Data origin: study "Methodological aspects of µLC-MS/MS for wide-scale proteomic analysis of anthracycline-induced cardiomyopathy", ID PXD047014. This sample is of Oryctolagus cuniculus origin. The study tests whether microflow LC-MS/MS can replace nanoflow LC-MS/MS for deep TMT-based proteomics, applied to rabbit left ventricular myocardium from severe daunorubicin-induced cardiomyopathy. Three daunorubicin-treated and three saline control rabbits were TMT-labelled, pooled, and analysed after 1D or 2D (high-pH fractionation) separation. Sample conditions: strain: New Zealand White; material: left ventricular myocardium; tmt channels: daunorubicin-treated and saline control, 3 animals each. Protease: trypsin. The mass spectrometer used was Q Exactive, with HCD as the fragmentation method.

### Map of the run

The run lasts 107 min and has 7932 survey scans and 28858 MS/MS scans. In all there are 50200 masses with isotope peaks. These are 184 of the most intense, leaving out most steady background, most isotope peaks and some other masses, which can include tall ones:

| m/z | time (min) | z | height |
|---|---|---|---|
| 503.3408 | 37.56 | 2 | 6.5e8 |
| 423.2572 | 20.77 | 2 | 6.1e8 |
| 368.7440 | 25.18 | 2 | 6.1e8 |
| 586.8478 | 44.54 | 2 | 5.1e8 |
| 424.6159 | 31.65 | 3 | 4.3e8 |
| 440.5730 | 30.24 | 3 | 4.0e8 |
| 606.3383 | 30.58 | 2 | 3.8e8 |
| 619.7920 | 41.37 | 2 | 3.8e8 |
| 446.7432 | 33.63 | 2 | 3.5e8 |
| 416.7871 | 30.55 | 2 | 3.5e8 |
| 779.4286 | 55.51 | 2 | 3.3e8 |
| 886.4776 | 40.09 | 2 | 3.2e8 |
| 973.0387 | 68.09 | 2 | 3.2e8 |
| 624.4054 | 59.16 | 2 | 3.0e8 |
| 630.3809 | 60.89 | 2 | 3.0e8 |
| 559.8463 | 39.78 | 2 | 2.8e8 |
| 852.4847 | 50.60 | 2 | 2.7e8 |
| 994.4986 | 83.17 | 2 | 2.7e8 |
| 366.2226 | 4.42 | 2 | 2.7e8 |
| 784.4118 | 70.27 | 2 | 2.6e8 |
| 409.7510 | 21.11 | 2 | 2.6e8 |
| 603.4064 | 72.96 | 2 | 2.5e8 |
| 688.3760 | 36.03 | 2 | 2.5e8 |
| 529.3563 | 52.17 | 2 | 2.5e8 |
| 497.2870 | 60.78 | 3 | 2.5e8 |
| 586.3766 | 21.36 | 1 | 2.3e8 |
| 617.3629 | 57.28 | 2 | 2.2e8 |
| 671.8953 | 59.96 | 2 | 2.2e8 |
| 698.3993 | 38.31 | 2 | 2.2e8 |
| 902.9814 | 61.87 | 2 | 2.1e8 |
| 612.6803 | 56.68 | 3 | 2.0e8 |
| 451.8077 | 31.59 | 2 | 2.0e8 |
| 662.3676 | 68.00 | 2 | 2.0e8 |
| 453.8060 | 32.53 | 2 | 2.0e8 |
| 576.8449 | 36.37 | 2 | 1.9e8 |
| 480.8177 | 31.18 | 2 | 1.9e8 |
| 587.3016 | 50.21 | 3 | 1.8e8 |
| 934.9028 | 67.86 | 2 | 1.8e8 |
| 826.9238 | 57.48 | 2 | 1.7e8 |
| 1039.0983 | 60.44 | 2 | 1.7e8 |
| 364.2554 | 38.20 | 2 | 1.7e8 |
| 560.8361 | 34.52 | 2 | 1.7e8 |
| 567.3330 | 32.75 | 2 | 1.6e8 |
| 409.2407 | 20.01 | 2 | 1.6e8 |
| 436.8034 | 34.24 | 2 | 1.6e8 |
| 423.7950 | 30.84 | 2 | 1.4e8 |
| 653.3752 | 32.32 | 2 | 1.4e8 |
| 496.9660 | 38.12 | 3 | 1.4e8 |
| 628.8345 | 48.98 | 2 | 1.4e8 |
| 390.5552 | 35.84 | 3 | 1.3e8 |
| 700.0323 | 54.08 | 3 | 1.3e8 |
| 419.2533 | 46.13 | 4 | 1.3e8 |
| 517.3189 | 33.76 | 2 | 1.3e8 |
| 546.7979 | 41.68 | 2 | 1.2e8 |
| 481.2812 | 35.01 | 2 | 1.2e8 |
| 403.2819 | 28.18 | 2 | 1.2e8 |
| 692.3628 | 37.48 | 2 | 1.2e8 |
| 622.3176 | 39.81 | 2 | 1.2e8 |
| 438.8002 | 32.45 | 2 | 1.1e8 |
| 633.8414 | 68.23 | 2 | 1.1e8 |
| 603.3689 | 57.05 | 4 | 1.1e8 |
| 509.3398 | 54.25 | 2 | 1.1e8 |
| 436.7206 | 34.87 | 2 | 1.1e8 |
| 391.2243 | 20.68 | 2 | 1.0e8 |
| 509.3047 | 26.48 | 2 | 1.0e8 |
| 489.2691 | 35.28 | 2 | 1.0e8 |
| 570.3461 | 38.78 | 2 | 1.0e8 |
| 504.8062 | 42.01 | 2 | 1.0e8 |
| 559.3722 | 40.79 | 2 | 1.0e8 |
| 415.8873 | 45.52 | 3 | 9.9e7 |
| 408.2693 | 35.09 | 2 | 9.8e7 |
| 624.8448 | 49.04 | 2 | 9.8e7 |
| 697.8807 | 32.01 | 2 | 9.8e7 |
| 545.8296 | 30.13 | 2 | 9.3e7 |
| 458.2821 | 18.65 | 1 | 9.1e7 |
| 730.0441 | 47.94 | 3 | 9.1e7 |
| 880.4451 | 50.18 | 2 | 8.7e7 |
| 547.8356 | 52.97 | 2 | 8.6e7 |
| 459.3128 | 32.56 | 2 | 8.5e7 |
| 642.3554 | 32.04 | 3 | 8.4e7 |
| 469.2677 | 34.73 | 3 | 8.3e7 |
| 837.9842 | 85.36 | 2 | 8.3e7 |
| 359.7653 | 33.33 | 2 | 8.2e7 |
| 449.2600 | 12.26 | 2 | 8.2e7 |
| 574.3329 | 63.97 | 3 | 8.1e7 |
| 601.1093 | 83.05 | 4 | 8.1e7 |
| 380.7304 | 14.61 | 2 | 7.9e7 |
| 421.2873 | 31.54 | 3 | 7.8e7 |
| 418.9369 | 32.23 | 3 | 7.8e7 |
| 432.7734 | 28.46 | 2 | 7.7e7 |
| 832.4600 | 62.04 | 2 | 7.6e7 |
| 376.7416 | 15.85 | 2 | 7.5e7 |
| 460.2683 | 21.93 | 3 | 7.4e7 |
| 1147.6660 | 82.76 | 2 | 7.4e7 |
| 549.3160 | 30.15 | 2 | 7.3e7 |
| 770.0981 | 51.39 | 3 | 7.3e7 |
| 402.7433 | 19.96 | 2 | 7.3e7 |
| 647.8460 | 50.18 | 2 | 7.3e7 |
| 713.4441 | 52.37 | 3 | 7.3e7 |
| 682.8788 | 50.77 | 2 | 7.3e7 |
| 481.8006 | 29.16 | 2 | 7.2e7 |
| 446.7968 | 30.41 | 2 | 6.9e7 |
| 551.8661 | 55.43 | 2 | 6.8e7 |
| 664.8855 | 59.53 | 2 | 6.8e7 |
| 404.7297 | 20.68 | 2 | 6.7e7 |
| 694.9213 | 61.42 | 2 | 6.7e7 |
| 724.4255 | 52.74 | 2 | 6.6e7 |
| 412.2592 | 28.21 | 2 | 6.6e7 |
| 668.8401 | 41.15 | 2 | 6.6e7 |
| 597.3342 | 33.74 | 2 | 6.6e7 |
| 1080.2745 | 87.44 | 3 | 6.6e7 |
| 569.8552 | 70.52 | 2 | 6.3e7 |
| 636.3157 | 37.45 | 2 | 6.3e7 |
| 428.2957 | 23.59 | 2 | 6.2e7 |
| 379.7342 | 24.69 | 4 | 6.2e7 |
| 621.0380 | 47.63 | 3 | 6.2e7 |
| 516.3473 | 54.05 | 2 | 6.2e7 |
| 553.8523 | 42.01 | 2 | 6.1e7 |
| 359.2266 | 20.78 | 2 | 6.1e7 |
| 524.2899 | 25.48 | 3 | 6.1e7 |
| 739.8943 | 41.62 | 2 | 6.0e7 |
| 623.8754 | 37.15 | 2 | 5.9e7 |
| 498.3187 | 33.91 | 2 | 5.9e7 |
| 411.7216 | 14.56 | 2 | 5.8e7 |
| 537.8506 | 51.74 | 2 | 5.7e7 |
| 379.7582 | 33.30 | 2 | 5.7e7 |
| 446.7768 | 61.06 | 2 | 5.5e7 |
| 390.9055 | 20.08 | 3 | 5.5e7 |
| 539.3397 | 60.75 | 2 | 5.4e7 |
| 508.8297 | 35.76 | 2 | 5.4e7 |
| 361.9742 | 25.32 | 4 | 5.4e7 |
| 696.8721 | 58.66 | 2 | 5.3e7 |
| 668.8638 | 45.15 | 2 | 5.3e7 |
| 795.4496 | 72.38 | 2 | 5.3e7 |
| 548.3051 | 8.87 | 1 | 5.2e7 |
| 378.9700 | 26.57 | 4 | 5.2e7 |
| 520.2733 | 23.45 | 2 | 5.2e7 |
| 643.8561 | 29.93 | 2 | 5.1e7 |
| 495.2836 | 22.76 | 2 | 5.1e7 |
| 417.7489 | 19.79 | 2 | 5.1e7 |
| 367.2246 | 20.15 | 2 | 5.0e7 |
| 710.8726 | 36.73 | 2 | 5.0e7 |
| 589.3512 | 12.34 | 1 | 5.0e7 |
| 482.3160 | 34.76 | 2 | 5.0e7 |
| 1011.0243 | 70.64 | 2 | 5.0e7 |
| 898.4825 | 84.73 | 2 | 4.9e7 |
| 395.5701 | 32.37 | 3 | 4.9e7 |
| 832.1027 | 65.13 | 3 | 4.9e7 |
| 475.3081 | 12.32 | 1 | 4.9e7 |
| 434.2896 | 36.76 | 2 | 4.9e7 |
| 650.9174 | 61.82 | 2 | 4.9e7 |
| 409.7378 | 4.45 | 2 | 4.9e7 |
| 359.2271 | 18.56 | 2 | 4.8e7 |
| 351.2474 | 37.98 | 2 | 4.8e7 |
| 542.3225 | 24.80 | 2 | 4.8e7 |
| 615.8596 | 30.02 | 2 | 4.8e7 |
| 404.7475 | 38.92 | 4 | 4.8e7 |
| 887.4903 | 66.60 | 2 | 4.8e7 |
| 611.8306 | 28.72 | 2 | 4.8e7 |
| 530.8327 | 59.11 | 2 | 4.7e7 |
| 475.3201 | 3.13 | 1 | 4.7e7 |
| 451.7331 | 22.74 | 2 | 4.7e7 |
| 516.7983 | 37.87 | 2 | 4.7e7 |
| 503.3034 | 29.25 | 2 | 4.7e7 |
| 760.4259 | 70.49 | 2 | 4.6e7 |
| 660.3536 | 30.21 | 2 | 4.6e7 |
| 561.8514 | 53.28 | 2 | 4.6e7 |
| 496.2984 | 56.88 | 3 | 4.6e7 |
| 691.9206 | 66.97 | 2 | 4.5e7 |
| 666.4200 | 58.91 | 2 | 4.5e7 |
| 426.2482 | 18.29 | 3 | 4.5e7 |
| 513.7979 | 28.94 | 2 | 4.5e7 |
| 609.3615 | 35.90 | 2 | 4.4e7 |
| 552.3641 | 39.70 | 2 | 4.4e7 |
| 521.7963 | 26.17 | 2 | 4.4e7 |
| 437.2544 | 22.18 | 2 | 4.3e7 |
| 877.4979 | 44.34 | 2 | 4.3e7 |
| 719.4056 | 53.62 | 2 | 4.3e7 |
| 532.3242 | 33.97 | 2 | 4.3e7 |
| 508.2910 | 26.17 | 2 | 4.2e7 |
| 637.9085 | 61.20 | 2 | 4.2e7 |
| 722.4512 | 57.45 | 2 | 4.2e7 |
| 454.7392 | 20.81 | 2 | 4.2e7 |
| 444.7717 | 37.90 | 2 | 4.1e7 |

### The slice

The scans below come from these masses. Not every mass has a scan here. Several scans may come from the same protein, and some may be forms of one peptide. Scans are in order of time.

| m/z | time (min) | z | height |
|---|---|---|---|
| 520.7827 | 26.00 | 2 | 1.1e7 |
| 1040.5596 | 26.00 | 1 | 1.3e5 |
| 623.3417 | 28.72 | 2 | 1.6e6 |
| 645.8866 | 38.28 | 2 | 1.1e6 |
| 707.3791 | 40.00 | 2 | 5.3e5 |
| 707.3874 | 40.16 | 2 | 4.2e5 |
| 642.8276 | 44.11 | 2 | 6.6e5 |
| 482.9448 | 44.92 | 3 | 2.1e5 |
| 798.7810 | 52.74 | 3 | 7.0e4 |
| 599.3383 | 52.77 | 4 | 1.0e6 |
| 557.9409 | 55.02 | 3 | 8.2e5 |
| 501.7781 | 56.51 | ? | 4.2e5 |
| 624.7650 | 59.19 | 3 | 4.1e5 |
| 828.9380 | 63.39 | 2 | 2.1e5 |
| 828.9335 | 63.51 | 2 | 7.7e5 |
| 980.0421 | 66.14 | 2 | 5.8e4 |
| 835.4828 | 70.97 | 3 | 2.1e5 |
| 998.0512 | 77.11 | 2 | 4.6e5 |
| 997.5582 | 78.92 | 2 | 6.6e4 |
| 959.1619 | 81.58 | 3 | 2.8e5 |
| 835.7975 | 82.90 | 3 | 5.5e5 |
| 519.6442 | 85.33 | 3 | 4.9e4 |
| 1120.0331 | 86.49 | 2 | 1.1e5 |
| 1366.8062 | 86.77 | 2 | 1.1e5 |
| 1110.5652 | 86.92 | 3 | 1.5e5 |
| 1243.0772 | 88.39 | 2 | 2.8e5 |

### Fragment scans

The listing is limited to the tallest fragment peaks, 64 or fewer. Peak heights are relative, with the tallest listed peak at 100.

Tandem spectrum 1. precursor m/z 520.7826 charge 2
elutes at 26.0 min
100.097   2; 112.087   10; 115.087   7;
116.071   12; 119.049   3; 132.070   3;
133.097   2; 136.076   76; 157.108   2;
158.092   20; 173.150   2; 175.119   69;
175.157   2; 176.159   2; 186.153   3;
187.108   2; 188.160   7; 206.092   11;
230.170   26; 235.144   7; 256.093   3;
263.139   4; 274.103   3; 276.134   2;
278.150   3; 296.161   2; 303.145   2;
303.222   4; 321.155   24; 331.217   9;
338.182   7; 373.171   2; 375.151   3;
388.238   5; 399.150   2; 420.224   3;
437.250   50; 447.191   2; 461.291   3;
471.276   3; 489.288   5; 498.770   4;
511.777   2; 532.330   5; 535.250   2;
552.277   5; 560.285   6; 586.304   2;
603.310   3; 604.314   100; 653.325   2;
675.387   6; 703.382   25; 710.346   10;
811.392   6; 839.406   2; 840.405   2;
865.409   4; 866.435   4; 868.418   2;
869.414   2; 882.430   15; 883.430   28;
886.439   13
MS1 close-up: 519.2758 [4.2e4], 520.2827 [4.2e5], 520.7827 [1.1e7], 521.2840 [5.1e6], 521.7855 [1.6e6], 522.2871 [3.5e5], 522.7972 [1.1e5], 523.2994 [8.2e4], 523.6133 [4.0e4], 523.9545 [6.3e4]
Best candidate: [TMT6plex]-TGTDVYR [99%]
Protein: Platelet glycoprotein 4 (CD36, G1SHP3)
Annotation: [(112.087, "immonium R-NH3"), (136.076, "immonium Y"), (157.108, "y1-H2O"), (158.092, "y1-NH3"), (175.119, "y1"), (230.170, "whole tag"), (235.144, "internal VY-CO"), (256.093, "internal GTD-H2O"), (263.139, "internal VY"), (274.103, "internal GTD"), (303.222, "a1"), (321.155, "y2-NH3"), (331.217, "b1"), (338.182, "y2"), (373.171, "internal GTDV"), (388.238, "b2"), (420.224, "y3-NH3"), (437.250, "y3"), (461.291, "a3"), (471.276, "b3-H2O"), (489.288, "b3"), (511.777, "precursor-H2O++"), (535.250, "y4-NH3"), (552.277, "y4"), (586.304, "b4-H2O"), (604.314, "b4"), (653.325, "y5"), (675.387, "a5"), (703.382, "b5"), (710.346, "y6")]

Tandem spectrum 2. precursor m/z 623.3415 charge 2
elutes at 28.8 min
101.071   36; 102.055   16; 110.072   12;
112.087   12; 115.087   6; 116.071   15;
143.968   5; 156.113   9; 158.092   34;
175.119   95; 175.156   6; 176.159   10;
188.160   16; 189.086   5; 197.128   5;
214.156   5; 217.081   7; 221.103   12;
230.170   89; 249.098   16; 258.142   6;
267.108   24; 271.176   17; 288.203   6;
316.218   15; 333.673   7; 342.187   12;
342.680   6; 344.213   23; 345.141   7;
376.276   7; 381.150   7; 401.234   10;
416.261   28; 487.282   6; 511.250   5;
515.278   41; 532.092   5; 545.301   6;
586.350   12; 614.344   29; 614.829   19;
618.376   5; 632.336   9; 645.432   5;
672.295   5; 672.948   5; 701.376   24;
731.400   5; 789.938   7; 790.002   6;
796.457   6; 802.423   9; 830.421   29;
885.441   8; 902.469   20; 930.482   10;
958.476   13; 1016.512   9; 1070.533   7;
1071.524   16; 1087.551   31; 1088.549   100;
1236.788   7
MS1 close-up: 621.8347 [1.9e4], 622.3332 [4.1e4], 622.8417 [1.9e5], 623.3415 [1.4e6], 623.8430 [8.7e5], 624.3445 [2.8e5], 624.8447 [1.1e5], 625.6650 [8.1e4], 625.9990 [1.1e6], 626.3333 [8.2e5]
Best candidate: [TMT6plex]-NGNVSEQLR [99%]
Protein: Prostaglandin reductase 2 (PTGR2, G1SRP8)
Annotation: [(101.071, "immonium Q"), (102.055, "immonium E"), (112.087, "immonium R-NH3"), (158.092, "y1-NH3"), (175.119, "y1"), (189.086, "internal SE-CO"), (217.081, "internal SE"), (230.170, "whole tag"), (271.176, "y2-NH3"), (288.203, "y2"), (316.218, "a1"), (344.213, "b1"), (345.141, "internal SEQ"), (401.234, "b2"), (416.261, "y3"), (487.282, "a3"), (515.278, "b3"), (545.301, "y4"), (586.350, "a4"), (614.344, "b4"), (614.829, "precursor-NH3++"), (632.336, "y5"), (701.376, "b5"), (731.400, "y6"), (802.423, "a6"), (830.421, "b6"), (885.441, "y8-NH3"), (902.469, "y8"), (930.482, "a7"), (958.476, "b7")]

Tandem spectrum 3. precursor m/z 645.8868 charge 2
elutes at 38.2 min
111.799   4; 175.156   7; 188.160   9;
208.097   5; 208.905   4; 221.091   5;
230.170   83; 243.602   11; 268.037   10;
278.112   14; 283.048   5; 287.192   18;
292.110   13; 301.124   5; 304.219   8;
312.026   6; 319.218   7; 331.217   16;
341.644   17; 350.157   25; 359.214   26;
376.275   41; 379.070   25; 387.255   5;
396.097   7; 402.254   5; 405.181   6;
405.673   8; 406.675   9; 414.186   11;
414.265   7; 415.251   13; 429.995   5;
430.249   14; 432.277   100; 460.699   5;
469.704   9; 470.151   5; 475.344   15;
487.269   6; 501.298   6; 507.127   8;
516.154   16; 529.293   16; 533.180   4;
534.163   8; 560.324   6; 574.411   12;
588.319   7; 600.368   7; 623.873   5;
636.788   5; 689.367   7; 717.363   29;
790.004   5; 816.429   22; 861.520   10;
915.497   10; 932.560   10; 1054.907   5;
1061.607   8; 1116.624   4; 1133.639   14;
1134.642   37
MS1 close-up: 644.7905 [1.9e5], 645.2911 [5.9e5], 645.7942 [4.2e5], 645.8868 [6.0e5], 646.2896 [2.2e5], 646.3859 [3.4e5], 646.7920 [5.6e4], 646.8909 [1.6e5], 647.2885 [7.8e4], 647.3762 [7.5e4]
Best candidate: [TMT6plex]-EAGTEVVK[TMT6plex] [99%]
Protein: Malate dehydrogenase (MDH2, U3KMH9)
Annotation: [(230.170, "whole tag"), (331.217, "a1"), (359.214, "b1"), (376.275, "y1"), (402.254, "a2"), (430.249, "b2"), (475.344, "y2"), (487.269, "b3"), (560.324, "a4"), (574.411, "y3"), (588.319, "b4"), (689.367, "a5"), (717.363, "b5"), (816.429, "b6"), (861.520, "y6"), (915.497, "b7"), (932.560, "y7")]

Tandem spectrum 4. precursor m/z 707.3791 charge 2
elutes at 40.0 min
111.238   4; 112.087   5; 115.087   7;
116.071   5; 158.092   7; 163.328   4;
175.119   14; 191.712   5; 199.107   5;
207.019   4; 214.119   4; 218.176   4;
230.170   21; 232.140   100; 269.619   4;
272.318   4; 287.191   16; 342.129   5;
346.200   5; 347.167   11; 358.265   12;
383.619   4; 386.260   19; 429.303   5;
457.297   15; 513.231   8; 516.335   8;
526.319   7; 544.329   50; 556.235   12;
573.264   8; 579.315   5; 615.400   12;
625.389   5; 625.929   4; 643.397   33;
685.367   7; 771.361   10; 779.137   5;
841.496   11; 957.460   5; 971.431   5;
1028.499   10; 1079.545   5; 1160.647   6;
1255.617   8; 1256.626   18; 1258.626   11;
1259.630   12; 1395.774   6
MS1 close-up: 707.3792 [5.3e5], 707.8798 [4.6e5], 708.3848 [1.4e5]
Best candidate: [TMT6plex]-GVASVPTPEDGR [99%]
Protein: Solute carrier family 12 member 7 (SLC12A7, Q7YRU6)
Annotation: [(112.087, "immonium R-NH3"), (158.092, "y1-NH3"), (175.119, "y1"), (199.107, "internal PT"), (230.170, "whole tag"), (232.140, "y2"), (287.191, "b1"), (342.129, "internal PED"), (347.167, "y3"), (358.265, "a2"), (386.260, "b2"), (429.303, "a3"), (457.297, "b3"), (516.335, "a4"), (526.319, "b4-H2O"), (544.329, "b4"), (556.235, "y5-NH3"), (573.264, "y5"), (615.400, "a5"), (625.389, "b5-H2O"), (643.397, "b5"), (771.361, "y7"), (841.496, "b7"), (957.460, "y9"), (1028.499, "y10")]

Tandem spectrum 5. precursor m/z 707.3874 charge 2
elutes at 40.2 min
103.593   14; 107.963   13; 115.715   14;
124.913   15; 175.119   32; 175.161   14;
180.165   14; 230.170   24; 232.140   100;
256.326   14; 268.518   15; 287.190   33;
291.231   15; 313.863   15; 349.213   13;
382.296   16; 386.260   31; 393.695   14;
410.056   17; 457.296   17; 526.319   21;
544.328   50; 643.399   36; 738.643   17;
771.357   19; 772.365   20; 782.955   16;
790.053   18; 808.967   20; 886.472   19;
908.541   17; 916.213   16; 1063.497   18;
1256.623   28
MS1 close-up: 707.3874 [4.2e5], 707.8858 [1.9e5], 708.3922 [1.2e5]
The same precursor as scan 4 and at about the same time. The peaks in common include that scan's b1, b2, b3, b4, b5, y1, y2 and y7.
Best candidate: [TMT6plex]-GVASVPTPEDGR [90%]
Protein: Solute carrier family 12 member 7 (SLC12A7, Q7YRU6)
Annotation: [(175.119, "y1"), (230.170, "whole tag"), (232.140, "y2"), (287.190, "b1"), (386.260, "b2"), (457.296, "b3"), (526.319, "b4-H2O"), (544.328, "b4"), (643.399, "b5"), (771.357, "y7")]

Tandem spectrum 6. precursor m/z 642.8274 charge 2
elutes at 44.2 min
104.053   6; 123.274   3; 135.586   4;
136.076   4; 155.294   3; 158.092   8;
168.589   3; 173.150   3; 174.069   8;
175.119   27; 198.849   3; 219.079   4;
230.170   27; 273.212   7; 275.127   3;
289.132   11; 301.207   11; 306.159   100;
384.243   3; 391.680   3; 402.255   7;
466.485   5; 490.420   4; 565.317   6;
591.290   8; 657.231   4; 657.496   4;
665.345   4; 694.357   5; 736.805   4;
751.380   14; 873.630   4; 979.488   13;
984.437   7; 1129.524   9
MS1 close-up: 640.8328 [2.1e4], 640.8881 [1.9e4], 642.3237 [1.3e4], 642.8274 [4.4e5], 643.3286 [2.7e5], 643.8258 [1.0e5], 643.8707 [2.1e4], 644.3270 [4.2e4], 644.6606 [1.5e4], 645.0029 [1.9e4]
Best candidate: [TMT6plex]-ATYEGIDMR [95%]
Protein: Plasma kallikrein (KLKB1, G1T127)
Annotation: [(104.053, "immonium M"), (136.076, "immonium Y"), (158.092, "y1-NH3"), (175.119, "y1"), (230.170, "whole tag"), (273.212, "a1"), (289.132, "y2-NH3"), (301.207, "b1"), (306.159, "y2"), (384.243, "b2-H2O"), (402.255, "b2"), (565.317, "b3"), (591.290, "y5"), (694.357, "b4"), (751.380, "b5"), (979.488, "b7"), (984.437, "y8")]

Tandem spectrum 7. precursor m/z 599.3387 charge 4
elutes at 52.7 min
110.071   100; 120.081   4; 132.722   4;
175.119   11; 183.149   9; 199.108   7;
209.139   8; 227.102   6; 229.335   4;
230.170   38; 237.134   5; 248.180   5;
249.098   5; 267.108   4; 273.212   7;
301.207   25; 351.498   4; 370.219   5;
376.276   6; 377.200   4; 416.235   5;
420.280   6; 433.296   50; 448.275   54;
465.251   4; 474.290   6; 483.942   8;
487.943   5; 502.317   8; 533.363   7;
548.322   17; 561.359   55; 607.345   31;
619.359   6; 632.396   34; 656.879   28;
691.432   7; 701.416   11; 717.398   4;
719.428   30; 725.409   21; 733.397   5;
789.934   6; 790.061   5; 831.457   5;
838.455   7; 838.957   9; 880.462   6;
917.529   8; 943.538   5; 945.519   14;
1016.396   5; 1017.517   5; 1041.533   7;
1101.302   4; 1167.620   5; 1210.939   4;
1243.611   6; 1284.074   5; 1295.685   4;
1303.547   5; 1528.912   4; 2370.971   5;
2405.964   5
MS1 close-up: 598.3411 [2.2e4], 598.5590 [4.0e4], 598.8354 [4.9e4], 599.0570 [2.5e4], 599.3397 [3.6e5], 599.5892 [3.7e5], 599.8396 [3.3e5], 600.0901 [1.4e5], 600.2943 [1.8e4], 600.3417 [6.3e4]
Best candidate: [TMT6plex]-AFLASPEHVNRPINAN[Deamidated]GK[TMT6plex] [99%]
Protein: glutathione transferase (GSTP1, G1U9R0)
Annotation: [(110.071, "immonium H"), (120.081, "immonium F"), (199.108, "internal PE-CO"), (209.139, "internal HV-CO"), (227.102, "internal PE"), (230.170, "whole tag"), (237.134, "internal HV"), (249.098, "internal EH-H2O"), (267.108, "internal EH"), (273.212, "a1"), (301.207, "b1"), (370.219, "internal VNR"), (376.276, "y1"), (420.280, "a2"), (433.296, "y2"), (448.275, "b2"), (483.942, "y11+++"), (533.363, "a3"), (548.322, "y3"), (561.359, "b3"), (607.345, "y9++"), (619.359, "y4"), (632.396, "b4"), (656.879, "y10++"), (691.432, "a5"), (701.416, "b5-H2O"), (717.398, "b11-H2O++"), (719.428, "b5"), (725.409, "y11++"), (733.397, "y5"), (789.934, "y12++"), (838.455, "y13++"), (838.957, "y13++ isotope"), (917.529, "a7"), (943.538, "y7"), (945.519, "b7"), (1295.685, "b10")]

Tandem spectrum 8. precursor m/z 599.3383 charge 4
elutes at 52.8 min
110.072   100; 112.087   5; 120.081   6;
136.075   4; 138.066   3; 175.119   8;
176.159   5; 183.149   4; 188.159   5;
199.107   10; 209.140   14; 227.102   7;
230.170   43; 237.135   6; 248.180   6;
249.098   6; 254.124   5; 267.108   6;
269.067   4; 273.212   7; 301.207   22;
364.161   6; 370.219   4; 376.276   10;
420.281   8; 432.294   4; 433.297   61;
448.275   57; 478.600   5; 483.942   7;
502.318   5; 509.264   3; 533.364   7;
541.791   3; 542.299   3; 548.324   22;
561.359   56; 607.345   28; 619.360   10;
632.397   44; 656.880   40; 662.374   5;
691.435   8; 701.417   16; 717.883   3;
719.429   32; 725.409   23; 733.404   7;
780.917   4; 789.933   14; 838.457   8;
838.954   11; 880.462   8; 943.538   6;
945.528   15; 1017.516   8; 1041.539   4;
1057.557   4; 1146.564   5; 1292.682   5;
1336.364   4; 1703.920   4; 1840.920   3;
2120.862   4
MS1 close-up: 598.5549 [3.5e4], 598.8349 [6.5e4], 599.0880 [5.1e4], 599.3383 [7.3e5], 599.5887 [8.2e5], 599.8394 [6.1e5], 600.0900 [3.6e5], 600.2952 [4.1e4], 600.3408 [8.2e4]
The same precursor as scan 7 and at about the same time. Shared peaks include that scan's y5, y7, y9++, y10++, y11++, y11+++, y12++ and y13++.
Best candidate: [TMT6plex]-AFLASPEHVNRPINAN[Deamidated]GK[TMT6plex] [99%]
Protein: glutathione transferase (GSTP1, G1U9R0)
Annotation: [(110.072, "immonium H"), (112.087, "immonium R-NH3"), (120.081, "immonium F"), (199.107, "internal PE-CO"), (209.140, "internal HV-CO"), (227.102, "internal PE"), (230.170, "whole tag"), (237.135, "internal HV"), (249.098, "internal EH-H2O"), (267.108, "internal EH"), (273.212, "a1"), (301.207, "b1"), (364.161, "internal PEH"), (370.219, "internal VNR"), (376.276, "y1"), (420.281, "a2"), (433.297, "y2"), (448.275, "b2"), (483.942, "y11+++"), (533.364, "a3"), (541.791, "b8++"), (548.324, "y3"), (561.359, "b3"), (607.345, "y9++"), (619.360, "y4"), (632.397, "b4"), (656.880, "y10++"), (691.435, "a5"), (701.417, "b5-H2O"), (717.883, "b11-NH3++"), (719.429, "b5"), (725.409, "y11++"), (733.404, "y5"), (789.933, "y12++"), (838.457, "y13++"), (838.954, "y13++ isotope"), (943.538, "y7"), (945.528, "b7")]

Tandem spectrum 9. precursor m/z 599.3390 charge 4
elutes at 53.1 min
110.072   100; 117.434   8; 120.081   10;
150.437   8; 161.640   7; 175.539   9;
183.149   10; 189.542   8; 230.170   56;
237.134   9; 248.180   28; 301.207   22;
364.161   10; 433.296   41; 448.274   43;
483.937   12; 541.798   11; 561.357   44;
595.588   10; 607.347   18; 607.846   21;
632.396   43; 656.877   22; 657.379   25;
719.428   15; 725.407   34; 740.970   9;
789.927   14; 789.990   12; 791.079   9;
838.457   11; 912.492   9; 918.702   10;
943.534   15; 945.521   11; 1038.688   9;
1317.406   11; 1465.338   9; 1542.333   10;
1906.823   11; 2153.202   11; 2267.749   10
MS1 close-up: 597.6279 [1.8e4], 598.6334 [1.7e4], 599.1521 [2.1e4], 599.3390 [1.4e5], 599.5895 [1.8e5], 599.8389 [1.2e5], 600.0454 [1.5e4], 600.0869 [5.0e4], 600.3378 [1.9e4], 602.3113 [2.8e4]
Same precursor as scan 7 and at about the same time. The peaks in common include scan 7's y2, y7, y9++, y10++, y11++, y11+++, y12++ and y13++.
Best candidate: [TMT6plex]-AFLASPEHVNRPINAN[Deamidated]GK[TMT6plex] [95%]
Protein: glutathione transferase (GSTP1, G1U9R0)
Annotation: [(110.072, "immonium H"), (120.081, "immonium F"), (230.170, "whole tag"), (237.134, "internal HV"), (301.207, "b1"), (364.161, "internal PEH"), (433.296, "y2"), (448.274, "b2"), (483.937, "y11+++"), (541.798, "b8++"), (561.357, "b3"), (607.347, "y9++"), (607.846, "y9++ isotope"), (632.396, "b4"), (656.877, "y10++"), (657.379, "y10++ isotope"), (719.428, "b5"), (725.407, "y11++"), (789.927, "y12++"), (838.457, "y13++"), (943.534, "y7"), (945.521, "b7")]

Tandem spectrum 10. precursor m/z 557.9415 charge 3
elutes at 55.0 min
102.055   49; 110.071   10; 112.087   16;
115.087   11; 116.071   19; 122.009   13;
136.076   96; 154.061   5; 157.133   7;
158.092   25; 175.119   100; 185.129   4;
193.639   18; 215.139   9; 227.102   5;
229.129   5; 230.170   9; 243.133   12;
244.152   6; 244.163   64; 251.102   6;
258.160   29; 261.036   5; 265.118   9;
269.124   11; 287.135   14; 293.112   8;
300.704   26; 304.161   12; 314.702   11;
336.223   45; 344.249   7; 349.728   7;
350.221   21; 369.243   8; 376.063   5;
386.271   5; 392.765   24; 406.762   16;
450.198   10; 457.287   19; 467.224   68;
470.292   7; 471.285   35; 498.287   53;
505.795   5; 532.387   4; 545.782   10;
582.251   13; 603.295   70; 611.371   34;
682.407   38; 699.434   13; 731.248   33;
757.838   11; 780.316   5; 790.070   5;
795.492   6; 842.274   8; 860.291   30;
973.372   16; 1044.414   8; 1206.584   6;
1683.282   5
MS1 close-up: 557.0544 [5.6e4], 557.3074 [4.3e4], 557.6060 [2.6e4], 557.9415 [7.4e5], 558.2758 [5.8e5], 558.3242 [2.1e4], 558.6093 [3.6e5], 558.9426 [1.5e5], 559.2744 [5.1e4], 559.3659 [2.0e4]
Best candidate: [TMT6plex]-RELALEC[Methylthio]DYER [99%]
Protein: Atypical kinase COQ8A, mitochondrial (COQ8A, A0A5F9CPJ6)
Annotation: [(102.055, "immonium E"), (112.087, "immonium R-NH3"), (136.076, "immonium Y"), (157.133, "internal LA-CO"), (158.092, "y1-NH3"), (175.119, "y1"), (185.129, "internal LA"), (193.639, "b1++"), (215.139, "internal EL-CO"), (230.170, "whole tag"), (243.133, "internal EL"), (258.160, "b2++"), (265.118, "internal YE-CO"), (287.135, "y2-NH3"), (293.112, "internal YE"), (304.161, "y2"), (314.702, "b3++"), (350.221, "b4++"), (386.271, "b1"), (406.762, "b5++"), (450.198, "y3-NH3"), (467.224, "y3"), (471.285, "b6++"), (498.287, "b2-NH3"), (545.782, "b7++"), (582.251, "y4"), (603.295, "b8++"), (611.371, "b3-NH3"), (682.407, "b4-NH3"), (699.434, "b4"), (731.248, "y5"), (795.492, "b5-NH3"), (842.274, "y6-H2O"), (860.291, "y6"), (973.372, "y7"), (1044.414, "y8")]

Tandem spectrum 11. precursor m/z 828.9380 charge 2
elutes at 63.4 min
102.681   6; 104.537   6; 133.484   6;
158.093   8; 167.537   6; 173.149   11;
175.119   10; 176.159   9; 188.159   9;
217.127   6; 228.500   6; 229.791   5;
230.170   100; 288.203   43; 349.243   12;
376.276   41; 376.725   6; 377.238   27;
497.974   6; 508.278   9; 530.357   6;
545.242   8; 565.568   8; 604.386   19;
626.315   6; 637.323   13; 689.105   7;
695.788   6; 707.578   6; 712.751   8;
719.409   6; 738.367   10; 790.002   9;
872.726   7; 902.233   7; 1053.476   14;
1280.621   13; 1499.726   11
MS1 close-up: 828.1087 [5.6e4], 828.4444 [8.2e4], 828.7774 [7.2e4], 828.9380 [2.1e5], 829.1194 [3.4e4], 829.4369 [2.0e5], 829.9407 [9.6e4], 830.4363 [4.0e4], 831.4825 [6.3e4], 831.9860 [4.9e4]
Best candidate: [TMT6plex]-FMETAEDLDK[TMT6plex] [90%]
Protein: Glutathione S-transferase alpha I (Q08863)
Annotation: [(230.170, "whole tag"), (349.243, "a1"), (376.276, "y1"), (377.238, "b1"), (508.278, "b2"), (604.386, "y3"), (637.323, "b3"), (719.409, "y4"), (738.367, "b4"), (1053.476, "b7"), (1280.621, "y9")]

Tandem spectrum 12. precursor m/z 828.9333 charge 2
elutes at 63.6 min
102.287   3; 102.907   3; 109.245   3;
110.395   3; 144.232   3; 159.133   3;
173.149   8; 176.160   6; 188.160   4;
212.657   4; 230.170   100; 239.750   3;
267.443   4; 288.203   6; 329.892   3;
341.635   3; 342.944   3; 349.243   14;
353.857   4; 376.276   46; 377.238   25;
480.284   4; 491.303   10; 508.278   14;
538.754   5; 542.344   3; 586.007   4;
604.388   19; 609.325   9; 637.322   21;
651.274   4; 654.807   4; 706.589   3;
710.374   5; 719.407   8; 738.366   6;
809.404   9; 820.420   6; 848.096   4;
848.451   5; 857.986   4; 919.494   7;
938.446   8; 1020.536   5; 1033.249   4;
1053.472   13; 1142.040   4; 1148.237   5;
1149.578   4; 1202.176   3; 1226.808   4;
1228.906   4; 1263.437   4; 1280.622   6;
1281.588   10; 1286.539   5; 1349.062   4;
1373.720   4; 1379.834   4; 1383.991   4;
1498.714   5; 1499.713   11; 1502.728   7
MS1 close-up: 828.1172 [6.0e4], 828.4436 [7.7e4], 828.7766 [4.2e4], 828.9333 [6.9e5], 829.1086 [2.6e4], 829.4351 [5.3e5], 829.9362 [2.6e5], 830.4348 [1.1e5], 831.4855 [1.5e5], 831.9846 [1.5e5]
Same precursor as scan 11 and at about the same time. Shared peaks include that scan's b2, b3, b4, b7, y1, y3, y4 and y9.
Best candidate: [TMT6plex]-FMETAEDLDK[TMT6plex] [99%]
Protein: Glutathione S-transferase alpha I (Q08863)
Annotation: [(230.170, "whole tag"), (349.243, "a1"), (376.276, "y1"), (377.238, "b1"), (480.284, "a2"), (491.303, "y2"), (508.278, "b2"), (604.388, "y3"), (609.325, "a3"), (637.322, "b3"), (710.374, "a4"), (719.407, "y4"), (738.366, "b4"), (809.404, "b5"), (820.420, "precursor-NH3++"), (848.451, "y5"), (919.494, "y6"), (938.446, "b6"), (1020.536, "y7"), (1053.472, "b7"), (1149.578, "y8"), (1280.622, "y9"), (1281.588, "b9")]

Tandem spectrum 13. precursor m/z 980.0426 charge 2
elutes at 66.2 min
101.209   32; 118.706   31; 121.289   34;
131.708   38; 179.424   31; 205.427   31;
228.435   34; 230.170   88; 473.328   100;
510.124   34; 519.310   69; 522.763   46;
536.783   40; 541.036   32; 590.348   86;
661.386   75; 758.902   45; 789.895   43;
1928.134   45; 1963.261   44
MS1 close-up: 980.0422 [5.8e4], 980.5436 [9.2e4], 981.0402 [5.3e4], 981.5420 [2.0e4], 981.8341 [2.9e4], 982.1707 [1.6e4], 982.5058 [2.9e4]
Best candidate: [TMT6plex]-FAAAAPFPSGPENPK[TMT6plex] [90%]
Protein: Nuclear pore complex protein Nup214 (NUP214, G1SEI8)
Annotation: [(230.170, "whole tag"), (473.328, "y2"), (519.310, "b3"), (590.348, "b4"), (661.386, "b5")]

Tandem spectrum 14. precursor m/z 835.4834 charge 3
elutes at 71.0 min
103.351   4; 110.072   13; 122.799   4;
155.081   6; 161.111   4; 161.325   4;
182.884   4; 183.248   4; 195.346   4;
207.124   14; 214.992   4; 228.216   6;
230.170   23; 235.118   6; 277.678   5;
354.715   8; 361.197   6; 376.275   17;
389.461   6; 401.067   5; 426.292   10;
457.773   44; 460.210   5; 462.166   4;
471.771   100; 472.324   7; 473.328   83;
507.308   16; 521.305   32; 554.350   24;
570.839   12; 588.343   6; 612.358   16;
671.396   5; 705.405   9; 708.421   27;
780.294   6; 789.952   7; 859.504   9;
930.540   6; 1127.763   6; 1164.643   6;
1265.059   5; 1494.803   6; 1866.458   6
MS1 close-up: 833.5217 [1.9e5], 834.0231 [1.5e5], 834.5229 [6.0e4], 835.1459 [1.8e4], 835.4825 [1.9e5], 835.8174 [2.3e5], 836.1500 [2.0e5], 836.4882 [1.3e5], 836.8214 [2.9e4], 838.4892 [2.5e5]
Best candidate: [TMT6plex]-PVQPGPHVVTVSFAGDTIPK[TMT6plex] [99%]
Protein: Filamin B (FLNB, A0A5F9C4T1)
Annotation: [(110.072, "immonium H"), (155.081, "internal PG"), (207.124, "internal PH-CO"), (230.170, "whole tag"), (235.118, "internal PH"), (376.275, "y1"), (426.292, "b2"), (471.771, "b7++"), (473.328, "y2"), (521.305, "b8++"), (554.350, "b3"), (570.839, "b9++"), (612.358, "b10-H2O++"), (705.405, "b12-H2O++"), (708.421, "b5"), (859.504, "y6"), (930.540, "y7"), (1164.643, "y9")]

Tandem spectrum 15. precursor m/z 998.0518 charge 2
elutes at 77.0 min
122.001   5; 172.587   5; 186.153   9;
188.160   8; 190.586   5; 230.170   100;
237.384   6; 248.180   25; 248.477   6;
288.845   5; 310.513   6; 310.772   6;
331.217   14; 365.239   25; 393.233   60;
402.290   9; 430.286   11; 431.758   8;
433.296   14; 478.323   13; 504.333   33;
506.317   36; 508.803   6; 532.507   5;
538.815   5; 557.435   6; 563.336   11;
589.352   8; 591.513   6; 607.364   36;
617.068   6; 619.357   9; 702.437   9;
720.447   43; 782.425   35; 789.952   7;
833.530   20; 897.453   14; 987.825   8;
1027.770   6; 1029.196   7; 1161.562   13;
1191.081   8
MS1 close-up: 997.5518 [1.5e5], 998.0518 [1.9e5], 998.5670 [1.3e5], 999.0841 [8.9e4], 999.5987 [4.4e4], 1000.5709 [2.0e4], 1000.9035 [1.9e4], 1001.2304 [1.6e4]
Best candidate: [TMT6plex]-YITLIYTN[Deamidated]YDAGK[TMT6plex] picked at isotope +1 [90%]
Protein: glutathione transferase (GSTP1, G1U9R0)
Annotation: [(230.170, "whole tag"), (365.239, "a1"), (393.233, "b1"), (433.296, "y2"), (478.323, "a2"), (504.333, "y3"), (506.317, "b2"), (589.352, "b3-H2O"), (607.364, "b3"), (619.357, "y4"), (702.437, "b4-H2O"), (720.447, "b4"), (782.425, "y5"), (833.530, "b5"), (897.453, "y6"), (1161.562, "y8")]

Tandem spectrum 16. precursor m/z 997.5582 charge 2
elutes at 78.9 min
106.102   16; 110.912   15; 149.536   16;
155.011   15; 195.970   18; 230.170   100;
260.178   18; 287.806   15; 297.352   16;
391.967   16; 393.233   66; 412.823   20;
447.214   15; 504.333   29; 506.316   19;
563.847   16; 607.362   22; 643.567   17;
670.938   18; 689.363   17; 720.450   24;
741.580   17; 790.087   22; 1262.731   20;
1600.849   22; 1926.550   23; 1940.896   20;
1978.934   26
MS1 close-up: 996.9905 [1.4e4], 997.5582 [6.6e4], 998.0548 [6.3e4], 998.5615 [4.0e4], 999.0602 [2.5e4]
Best candidate: [TMT6plex]-YITLIYTNYDAGK[TMT6plex] picked at isotope +1 [80%]
Protein: glutathione transferase (GSTP1, G1U9R0), if the peptide is right
Annotation: [(230.170, "whole tag"), (393.233, "b1"), (504.333, "y3"), (506.316, "b2"), (607.362, "b3"), (720.450, "b4")]

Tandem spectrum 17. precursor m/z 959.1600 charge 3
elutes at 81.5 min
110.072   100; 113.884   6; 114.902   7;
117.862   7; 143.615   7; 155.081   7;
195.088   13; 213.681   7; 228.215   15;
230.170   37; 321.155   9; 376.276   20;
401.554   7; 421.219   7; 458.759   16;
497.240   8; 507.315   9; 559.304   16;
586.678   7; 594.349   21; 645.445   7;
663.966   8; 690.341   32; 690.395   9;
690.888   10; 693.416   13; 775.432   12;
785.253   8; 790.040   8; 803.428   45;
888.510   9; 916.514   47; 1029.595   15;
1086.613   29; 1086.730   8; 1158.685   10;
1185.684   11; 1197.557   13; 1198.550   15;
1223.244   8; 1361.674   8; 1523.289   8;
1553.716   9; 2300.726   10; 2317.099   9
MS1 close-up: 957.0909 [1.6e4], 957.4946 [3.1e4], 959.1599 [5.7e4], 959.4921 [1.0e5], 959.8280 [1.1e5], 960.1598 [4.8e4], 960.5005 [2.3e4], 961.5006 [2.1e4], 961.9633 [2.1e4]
Best candidate: [TMT6plex]-AGSNMLLIGVHGPTTPC[Methylthio]EEVSMK[TMT6plex] [99%]
Protein: Filamin B (FLNB, A0A5F9C4T1)
Annotation: [(110.072, "immonium H"), (155.081, "internal GP"), (195.088, "internal HG"), (230.170, "whole tag"), (376.276, "y1"), (507.315, "y2"), (559.304, "b4"), (594.349, "y3"), (690.341, "b5"), (690.395, "b12++"), (693.416, "y4"), (775.432, "a6"), (803.428, "b6"), (916.514, "b7"), (1029.595, "b8"), (1086.613, "b9"), (1185.684, "b10"), (1197.557, "y8"), (1553.716, "y12")]

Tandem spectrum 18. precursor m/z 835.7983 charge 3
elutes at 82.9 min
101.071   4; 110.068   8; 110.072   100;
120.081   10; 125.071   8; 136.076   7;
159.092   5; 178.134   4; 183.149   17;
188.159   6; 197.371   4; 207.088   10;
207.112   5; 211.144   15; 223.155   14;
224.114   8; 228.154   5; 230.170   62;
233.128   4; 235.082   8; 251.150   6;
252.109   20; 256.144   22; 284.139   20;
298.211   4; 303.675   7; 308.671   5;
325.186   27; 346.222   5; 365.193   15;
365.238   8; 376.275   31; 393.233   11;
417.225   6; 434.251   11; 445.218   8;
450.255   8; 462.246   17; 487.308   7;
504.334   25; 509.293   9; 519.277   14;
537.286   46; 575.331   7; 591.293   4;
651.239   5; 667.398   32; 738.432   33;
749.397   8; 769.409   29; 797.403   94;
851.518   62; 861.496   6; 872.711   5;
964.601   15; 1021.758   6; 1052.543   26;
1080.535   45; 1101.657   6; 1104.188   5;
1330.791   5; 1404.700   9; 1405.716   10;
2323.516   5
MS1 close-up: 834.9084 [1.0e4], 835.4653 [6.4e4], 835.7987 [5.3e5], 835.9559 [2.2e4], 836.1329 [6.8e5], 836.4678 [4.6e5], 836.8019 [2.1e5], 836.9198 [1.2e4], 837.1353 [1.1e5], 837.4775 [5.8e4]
Best candidate: [TMT6plex]-YGSPYPWPLNHILAYQK[TMT6plex] [99%]
Protein: Metaxin-2 (MTX2, G1SVU0)
Annotation: [(101.071, "immonium Q"), (110.072, "immonium H"), (136.076, "immonium Y"), (159.092, "immonium W"), (183.149, "internal PL-CO"), (211.144, "internal PL"), (223.155, "internal HI-CO"), (224.114, "internal NH-CO"), (230.170, "whole tag"), (251.150, "internal HI"), (252.109, "internal NH"), (256.144, "internal PW-CO"), (284.139, "internal PW"), (298.211, "internal ILA"), (325.186, "internal PLN"), (365.193, "internal LNH"), (365.238, "a1"), (376.275, "y1"), (393.233, "b1"), (450.255, "b2"), (462.246, "internal PLNH"), (487.308, "y2-NH3"), (504.334, "y2"), (509.293, "a3"), (519.277, "b3-H2O"), (537.286, "b3"), (575.331, "internal PLNHI"), (667.398, "y3"), (738.432, "y4"), (769.409, "a5"), (797.403, "b5"), (851.518, "y5"), (964.601, "y6"), (1052.543, "a7"), (1080.535, "b7"), (1101.657, "y7")]

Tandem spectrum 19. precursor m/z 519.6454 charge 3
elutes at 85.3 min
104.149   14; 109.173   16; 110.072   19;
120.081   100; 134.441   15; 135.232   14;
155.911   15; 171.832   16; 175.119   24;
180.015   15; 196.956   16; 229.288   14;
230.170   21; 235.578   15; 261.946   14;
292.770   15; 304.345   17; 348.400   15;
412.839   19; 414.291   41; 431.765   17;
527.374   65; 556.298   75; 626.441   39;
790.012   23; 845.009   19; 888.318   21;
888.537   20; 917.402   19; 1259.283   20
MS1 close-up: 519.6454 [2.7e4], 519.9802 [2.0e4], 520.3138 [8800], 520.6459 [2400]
Best candidate: [TMT6plex]-LALVFDLPFHR [85%]
Protein: Upstream-binding protein 1 (UBP1, A0A5F9CCB6)
Annotation: [(110.072, "immonium H"), (120.081, "immonium F"), (175.119, "y1"), (230.170, "whole tag"), (414.291, "b2"), (527.374, "b3"), (556.298, "y4"), (626.441, "b4"), (888.537, "b6")]

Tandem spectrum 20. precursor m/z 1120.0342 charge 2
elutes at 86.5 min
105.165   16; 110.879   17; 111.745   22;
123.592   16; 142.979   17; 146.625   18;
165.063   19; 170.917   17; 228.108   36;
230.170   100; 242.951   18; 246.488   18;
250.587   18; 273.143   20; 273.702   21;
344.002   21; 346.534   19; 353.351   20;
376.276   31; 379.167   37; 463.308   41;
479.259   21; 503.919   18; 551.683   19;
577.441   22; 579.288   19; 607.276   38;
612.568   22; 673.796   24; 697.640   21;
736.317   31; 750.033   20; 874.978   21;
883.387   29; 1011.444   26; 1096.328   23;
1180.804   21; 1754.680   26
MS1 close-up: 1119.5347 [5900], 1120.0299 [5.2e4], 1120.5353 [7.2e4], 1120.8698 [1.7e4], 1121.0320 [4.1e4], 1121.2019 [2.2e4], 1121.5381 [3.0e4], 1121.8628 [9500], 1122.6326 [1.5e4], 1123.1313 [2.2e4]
Best candidate: [TMT6plex]-C[Methylthio]VEEFQSLTSC[Methylthio]LDSK[TMT6plex] [99%]
Protein: Apolipoprotein M (APOM, G1SU36)
Annotation: [(230.170, "whole tag"), (376.276, "y1"), (379.167, "b1"), (463.308, "y2"), (579.288, "a3"), (607.276, "b3"), (736.317, "b4"), (883.387, "b5"), (1011.444, "b6")]

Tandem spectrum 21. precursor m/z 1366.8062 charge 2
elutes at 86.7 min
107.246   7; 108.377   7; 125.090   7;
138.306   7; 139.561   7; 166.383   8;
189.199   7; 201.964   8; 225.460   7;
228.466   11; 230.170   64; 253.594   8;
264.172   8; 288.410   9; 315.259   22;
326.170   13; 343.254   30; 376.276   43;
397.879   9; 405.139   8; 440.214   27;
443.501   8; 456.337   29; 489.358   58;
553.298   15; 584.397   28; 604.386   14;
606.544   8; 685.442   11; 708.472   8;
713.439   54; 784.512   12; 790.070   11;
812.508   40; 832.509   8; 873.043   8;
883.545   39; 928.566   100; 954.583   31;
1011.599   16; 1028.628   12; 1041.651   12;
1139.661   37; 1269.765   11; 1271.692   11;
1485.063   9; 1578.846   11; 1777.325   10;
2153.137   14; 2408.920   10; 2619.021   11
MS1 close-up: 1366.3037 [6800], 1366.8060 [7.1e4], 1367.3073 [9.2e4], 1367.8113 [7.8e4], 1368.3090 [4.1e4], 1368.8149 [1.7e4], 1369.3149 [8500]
Best candidate: [TMT6plex]-ILQEVAAGQPIDNILPGGLDLK[TMT6plex] [99%]
Protein: Platelet-activating factor acetylhydrolase (PAFAH2, G1T3V9)
Annotation: [(230.170, "whole tag"), (315.259, "a1"), (326.170, "internal PID"), (343.254, "b1"), (376.276, "y1"), (440.214, "internal PIDN"), (456.337, "b2"), (489.358, "y2"), (553.298, "internal PIDNI"), (584.397, "b3"), (604.386, "y3"), (685.442, "a4"), (713.439, "b4"), (784.512, "a5"), (812.508, "b5"), (883.545, "b6"), (928.566, "y7"), (954.583, "b7"), (1011.599, "b8"), (1041.651, "y8"), (1139.661, "b9")]

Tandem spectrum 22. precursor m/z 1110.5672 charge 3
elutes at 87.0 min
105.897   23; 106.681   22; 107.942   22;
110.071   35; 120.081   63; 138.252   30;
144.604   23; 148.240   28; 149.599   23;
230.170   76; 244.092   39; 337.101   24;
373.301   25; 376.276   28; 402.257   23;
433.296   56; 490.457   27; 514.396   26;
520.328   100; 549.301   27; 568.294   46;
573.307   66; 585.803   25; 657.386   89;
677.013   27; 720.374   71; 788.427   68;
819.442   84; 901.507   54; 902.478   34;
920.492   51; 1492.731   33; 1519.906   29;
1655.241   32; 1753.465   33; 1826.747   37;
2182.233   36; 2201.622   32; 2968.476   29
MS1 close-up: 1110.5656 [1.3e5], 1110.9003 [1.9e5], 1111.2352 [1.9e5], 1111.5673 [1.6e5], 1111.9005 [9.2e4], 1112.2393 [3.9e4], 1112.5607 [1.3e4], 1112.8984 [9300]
Best candidate: [TMT6plex]-VDEFVTNTLSFDQINEAFELMHSGK[TMT6plex] [90%]
Protein: Alcohol dehydrogenase class-3 (ADH5, A0A5F9CY33)
Annotation: [(110.071, "immonium H"), (120.081, "immonium F"), (230.170, "whole tag"), (244.092, "internal DQ"), (376.276, "y1"), (433.296, "y2"), (520.328, "y3"), (573.307, "b3"), (657.386, "y4"), (720.374, "b4"), (788.427, "y5"), (819.442, "b5"), (901.507, "y6"), (902.478, "b6-H2O"), (920.492, "b6")]

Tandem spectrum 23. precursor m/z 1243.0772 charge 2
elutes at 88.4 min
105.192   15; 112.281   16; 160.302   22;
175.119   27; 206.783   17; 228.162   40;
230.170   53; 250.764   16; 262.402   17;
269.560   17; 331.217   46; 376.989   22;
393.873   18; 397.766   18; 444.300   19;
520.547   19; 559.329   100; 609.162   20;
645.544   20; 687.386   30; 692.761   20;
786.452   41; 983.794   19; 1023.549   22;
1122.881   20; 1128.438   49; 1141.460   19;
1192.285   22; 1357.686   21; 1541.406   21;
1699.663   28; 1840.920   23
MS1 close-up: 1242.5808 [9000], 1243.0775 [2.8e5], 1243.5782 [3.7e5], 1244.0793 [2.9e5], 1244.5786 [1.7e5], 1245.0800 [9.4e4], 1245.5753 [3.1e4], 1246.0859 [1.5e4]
Best candidate: [TMT6plex]-TLDQVLEDVDQC[Methylthio]C[Methylthio]QALSQR [90%]
Protein: Metaxin-2 (MTX2, G1SVU0)
Annotation: [(175.119, "y1"), (230.170, "whole tag"), (331.217, "b1"), (444.300, "b2"), (559.329, "b3"), (687.386, "b4"), (786.452, "b5"), (1128.438, "y9"), (1357.686, "b10"), (1699.663, "y14")]

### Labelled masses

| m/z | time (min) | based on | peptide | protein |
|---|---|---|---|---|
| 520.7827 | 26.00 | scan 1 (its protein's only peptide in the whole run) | [TMT6plex]-TGTDVYR | CD36 (rests on one peptide) |
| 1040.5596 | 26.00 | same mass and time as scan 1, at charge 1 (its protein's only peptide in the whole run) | [TMT6plex]-TGTDVYR | CD36 (rests on one peptide) |
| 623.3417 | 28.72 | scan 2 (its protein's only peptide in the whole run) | [TMT6plex]-NGNVSEQLR | PTGR2 (rests on one peptide) |
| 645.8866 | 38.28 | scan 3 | [TMT6plex]-EAGTEVVK[TMT6plex] | MDH2 |
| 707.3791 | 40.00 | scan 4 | [TMT6plex]-GVASVPTPEDGR | SLC12A7 |
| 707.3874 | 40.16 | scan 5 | [TMT6plex]-GVASVPTPEDGR | SLC12A7 |
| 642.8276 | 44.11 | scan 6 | [TMT6plex]-ATYEGIDMR | KLKB1 |
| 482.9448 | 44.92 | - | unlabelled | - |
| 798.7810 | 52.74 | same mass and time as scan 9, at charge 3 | [TMT6plex]-AFLASPEHVNRPINAN[Deamidated]GK[TMT6plex] | GSTP1 |
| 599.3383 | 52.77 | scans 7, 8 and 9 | [TMT6plex]-AFLASPEHVNRPINAN[Deamidated]GK[TMT6plex] | GSTP1 |
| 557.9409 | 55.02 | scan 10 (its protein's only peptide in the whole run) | [TMT6plex]-RELALEC[Methylthio]DYER | COQ8A (rests on one peptide) |
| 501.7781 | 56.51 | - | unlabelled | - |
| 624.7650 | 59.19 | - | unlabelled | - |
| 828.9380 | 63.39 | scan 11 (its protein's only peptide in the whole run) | [TMT6plex]-FMETAEDLDK[TMT6plex] | Glutathione S-transferase alpha I (Q08863) (rests on one peptide) |
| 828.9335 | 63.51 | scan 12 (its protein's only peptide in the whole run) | [TMT6plex]-FMETAEDLDK[TMT6plex] | Glutathione S-transferase alpha I (Q08863) (rests on one peptide) |
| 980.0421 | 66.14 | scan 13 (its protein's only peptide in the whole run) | [TMT6plex]-FAAAAPFPSGPENPK[TMT6plex] | NUP214 (rests on one peptide) |
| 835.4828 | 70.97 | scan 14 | [TMT6plex]-PVQPGPHVVTVSFAGDTIPK[TMT6plex] | FLNB |
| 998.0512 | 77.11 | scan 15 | [TMT6plex]-YITLIYTN[Deamidated]YDAGK[TMT6plex] picked at isotope +1 | GSTP1 |
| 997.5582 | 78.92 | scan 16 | [TMT6plex]-YITLIYTNYDAGK[TMT6plex] picked at isotope +1 (uncertain) | GSTP1, if the peptide is right |
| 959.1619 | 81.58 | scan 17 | [TMT6plex]-AGSNMLLIGVHGPTTPC[Methylthio]EEVSMK[TMT6plex] | FLNB |
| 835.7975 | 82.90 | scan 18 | [TMT6plex]-YGSPYPWPLNHILAYQK[TMT6plex] | MTX2 |
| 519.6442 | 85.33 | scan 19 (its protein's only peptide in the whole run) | [TMT6plex]-LALVFDLPFHR | UBP1 (rests on one peptide) |
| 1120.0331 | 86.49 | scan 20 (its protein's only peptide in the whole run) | [TMT6plex]-C[Methylthio]VEEFQSLTSC[Methylthio]LDSK[TMT6plex] | APOM (rests on one peptide) |
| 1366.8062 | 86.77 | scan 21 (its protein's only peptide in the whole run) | [TMT6plex]-ILQEVAAGQPIDNILPGGLDLK[TMT6plex] | PAFAH2 (rests on one peptide) |
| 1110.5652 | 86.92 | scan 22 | [TMT6plex]-VDEFVTNTLSFDQINEAFELMHSGK[TMT6plex] | ADH5 |
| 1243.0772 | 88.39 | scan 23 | [TMT6plex]-TLDQVLEDVDQC[Methylthio]C[Methylthio]QALSQR | MTX2 |

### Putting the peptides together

- Scans 7, 8, 9 and 15: 2 peptides of glutathione transferase (GSTP1, G1U9R0). These scans cover residues 330-342 and 418-435 of its 436 residues. Scan 16 may belong here too.
- Scans 14 and 17: 2 peptides of Filamin B (FLNB, A0A5F9C4T1). These scans cover residues 420-439 and 2497-2519 of its 2559 residues.
- Scans 18 and 23: 2 peptides of Metaxin-2 (MTX2, G1SVU0). These scans cover residues 145-161 and 178-196 of its 263 residues.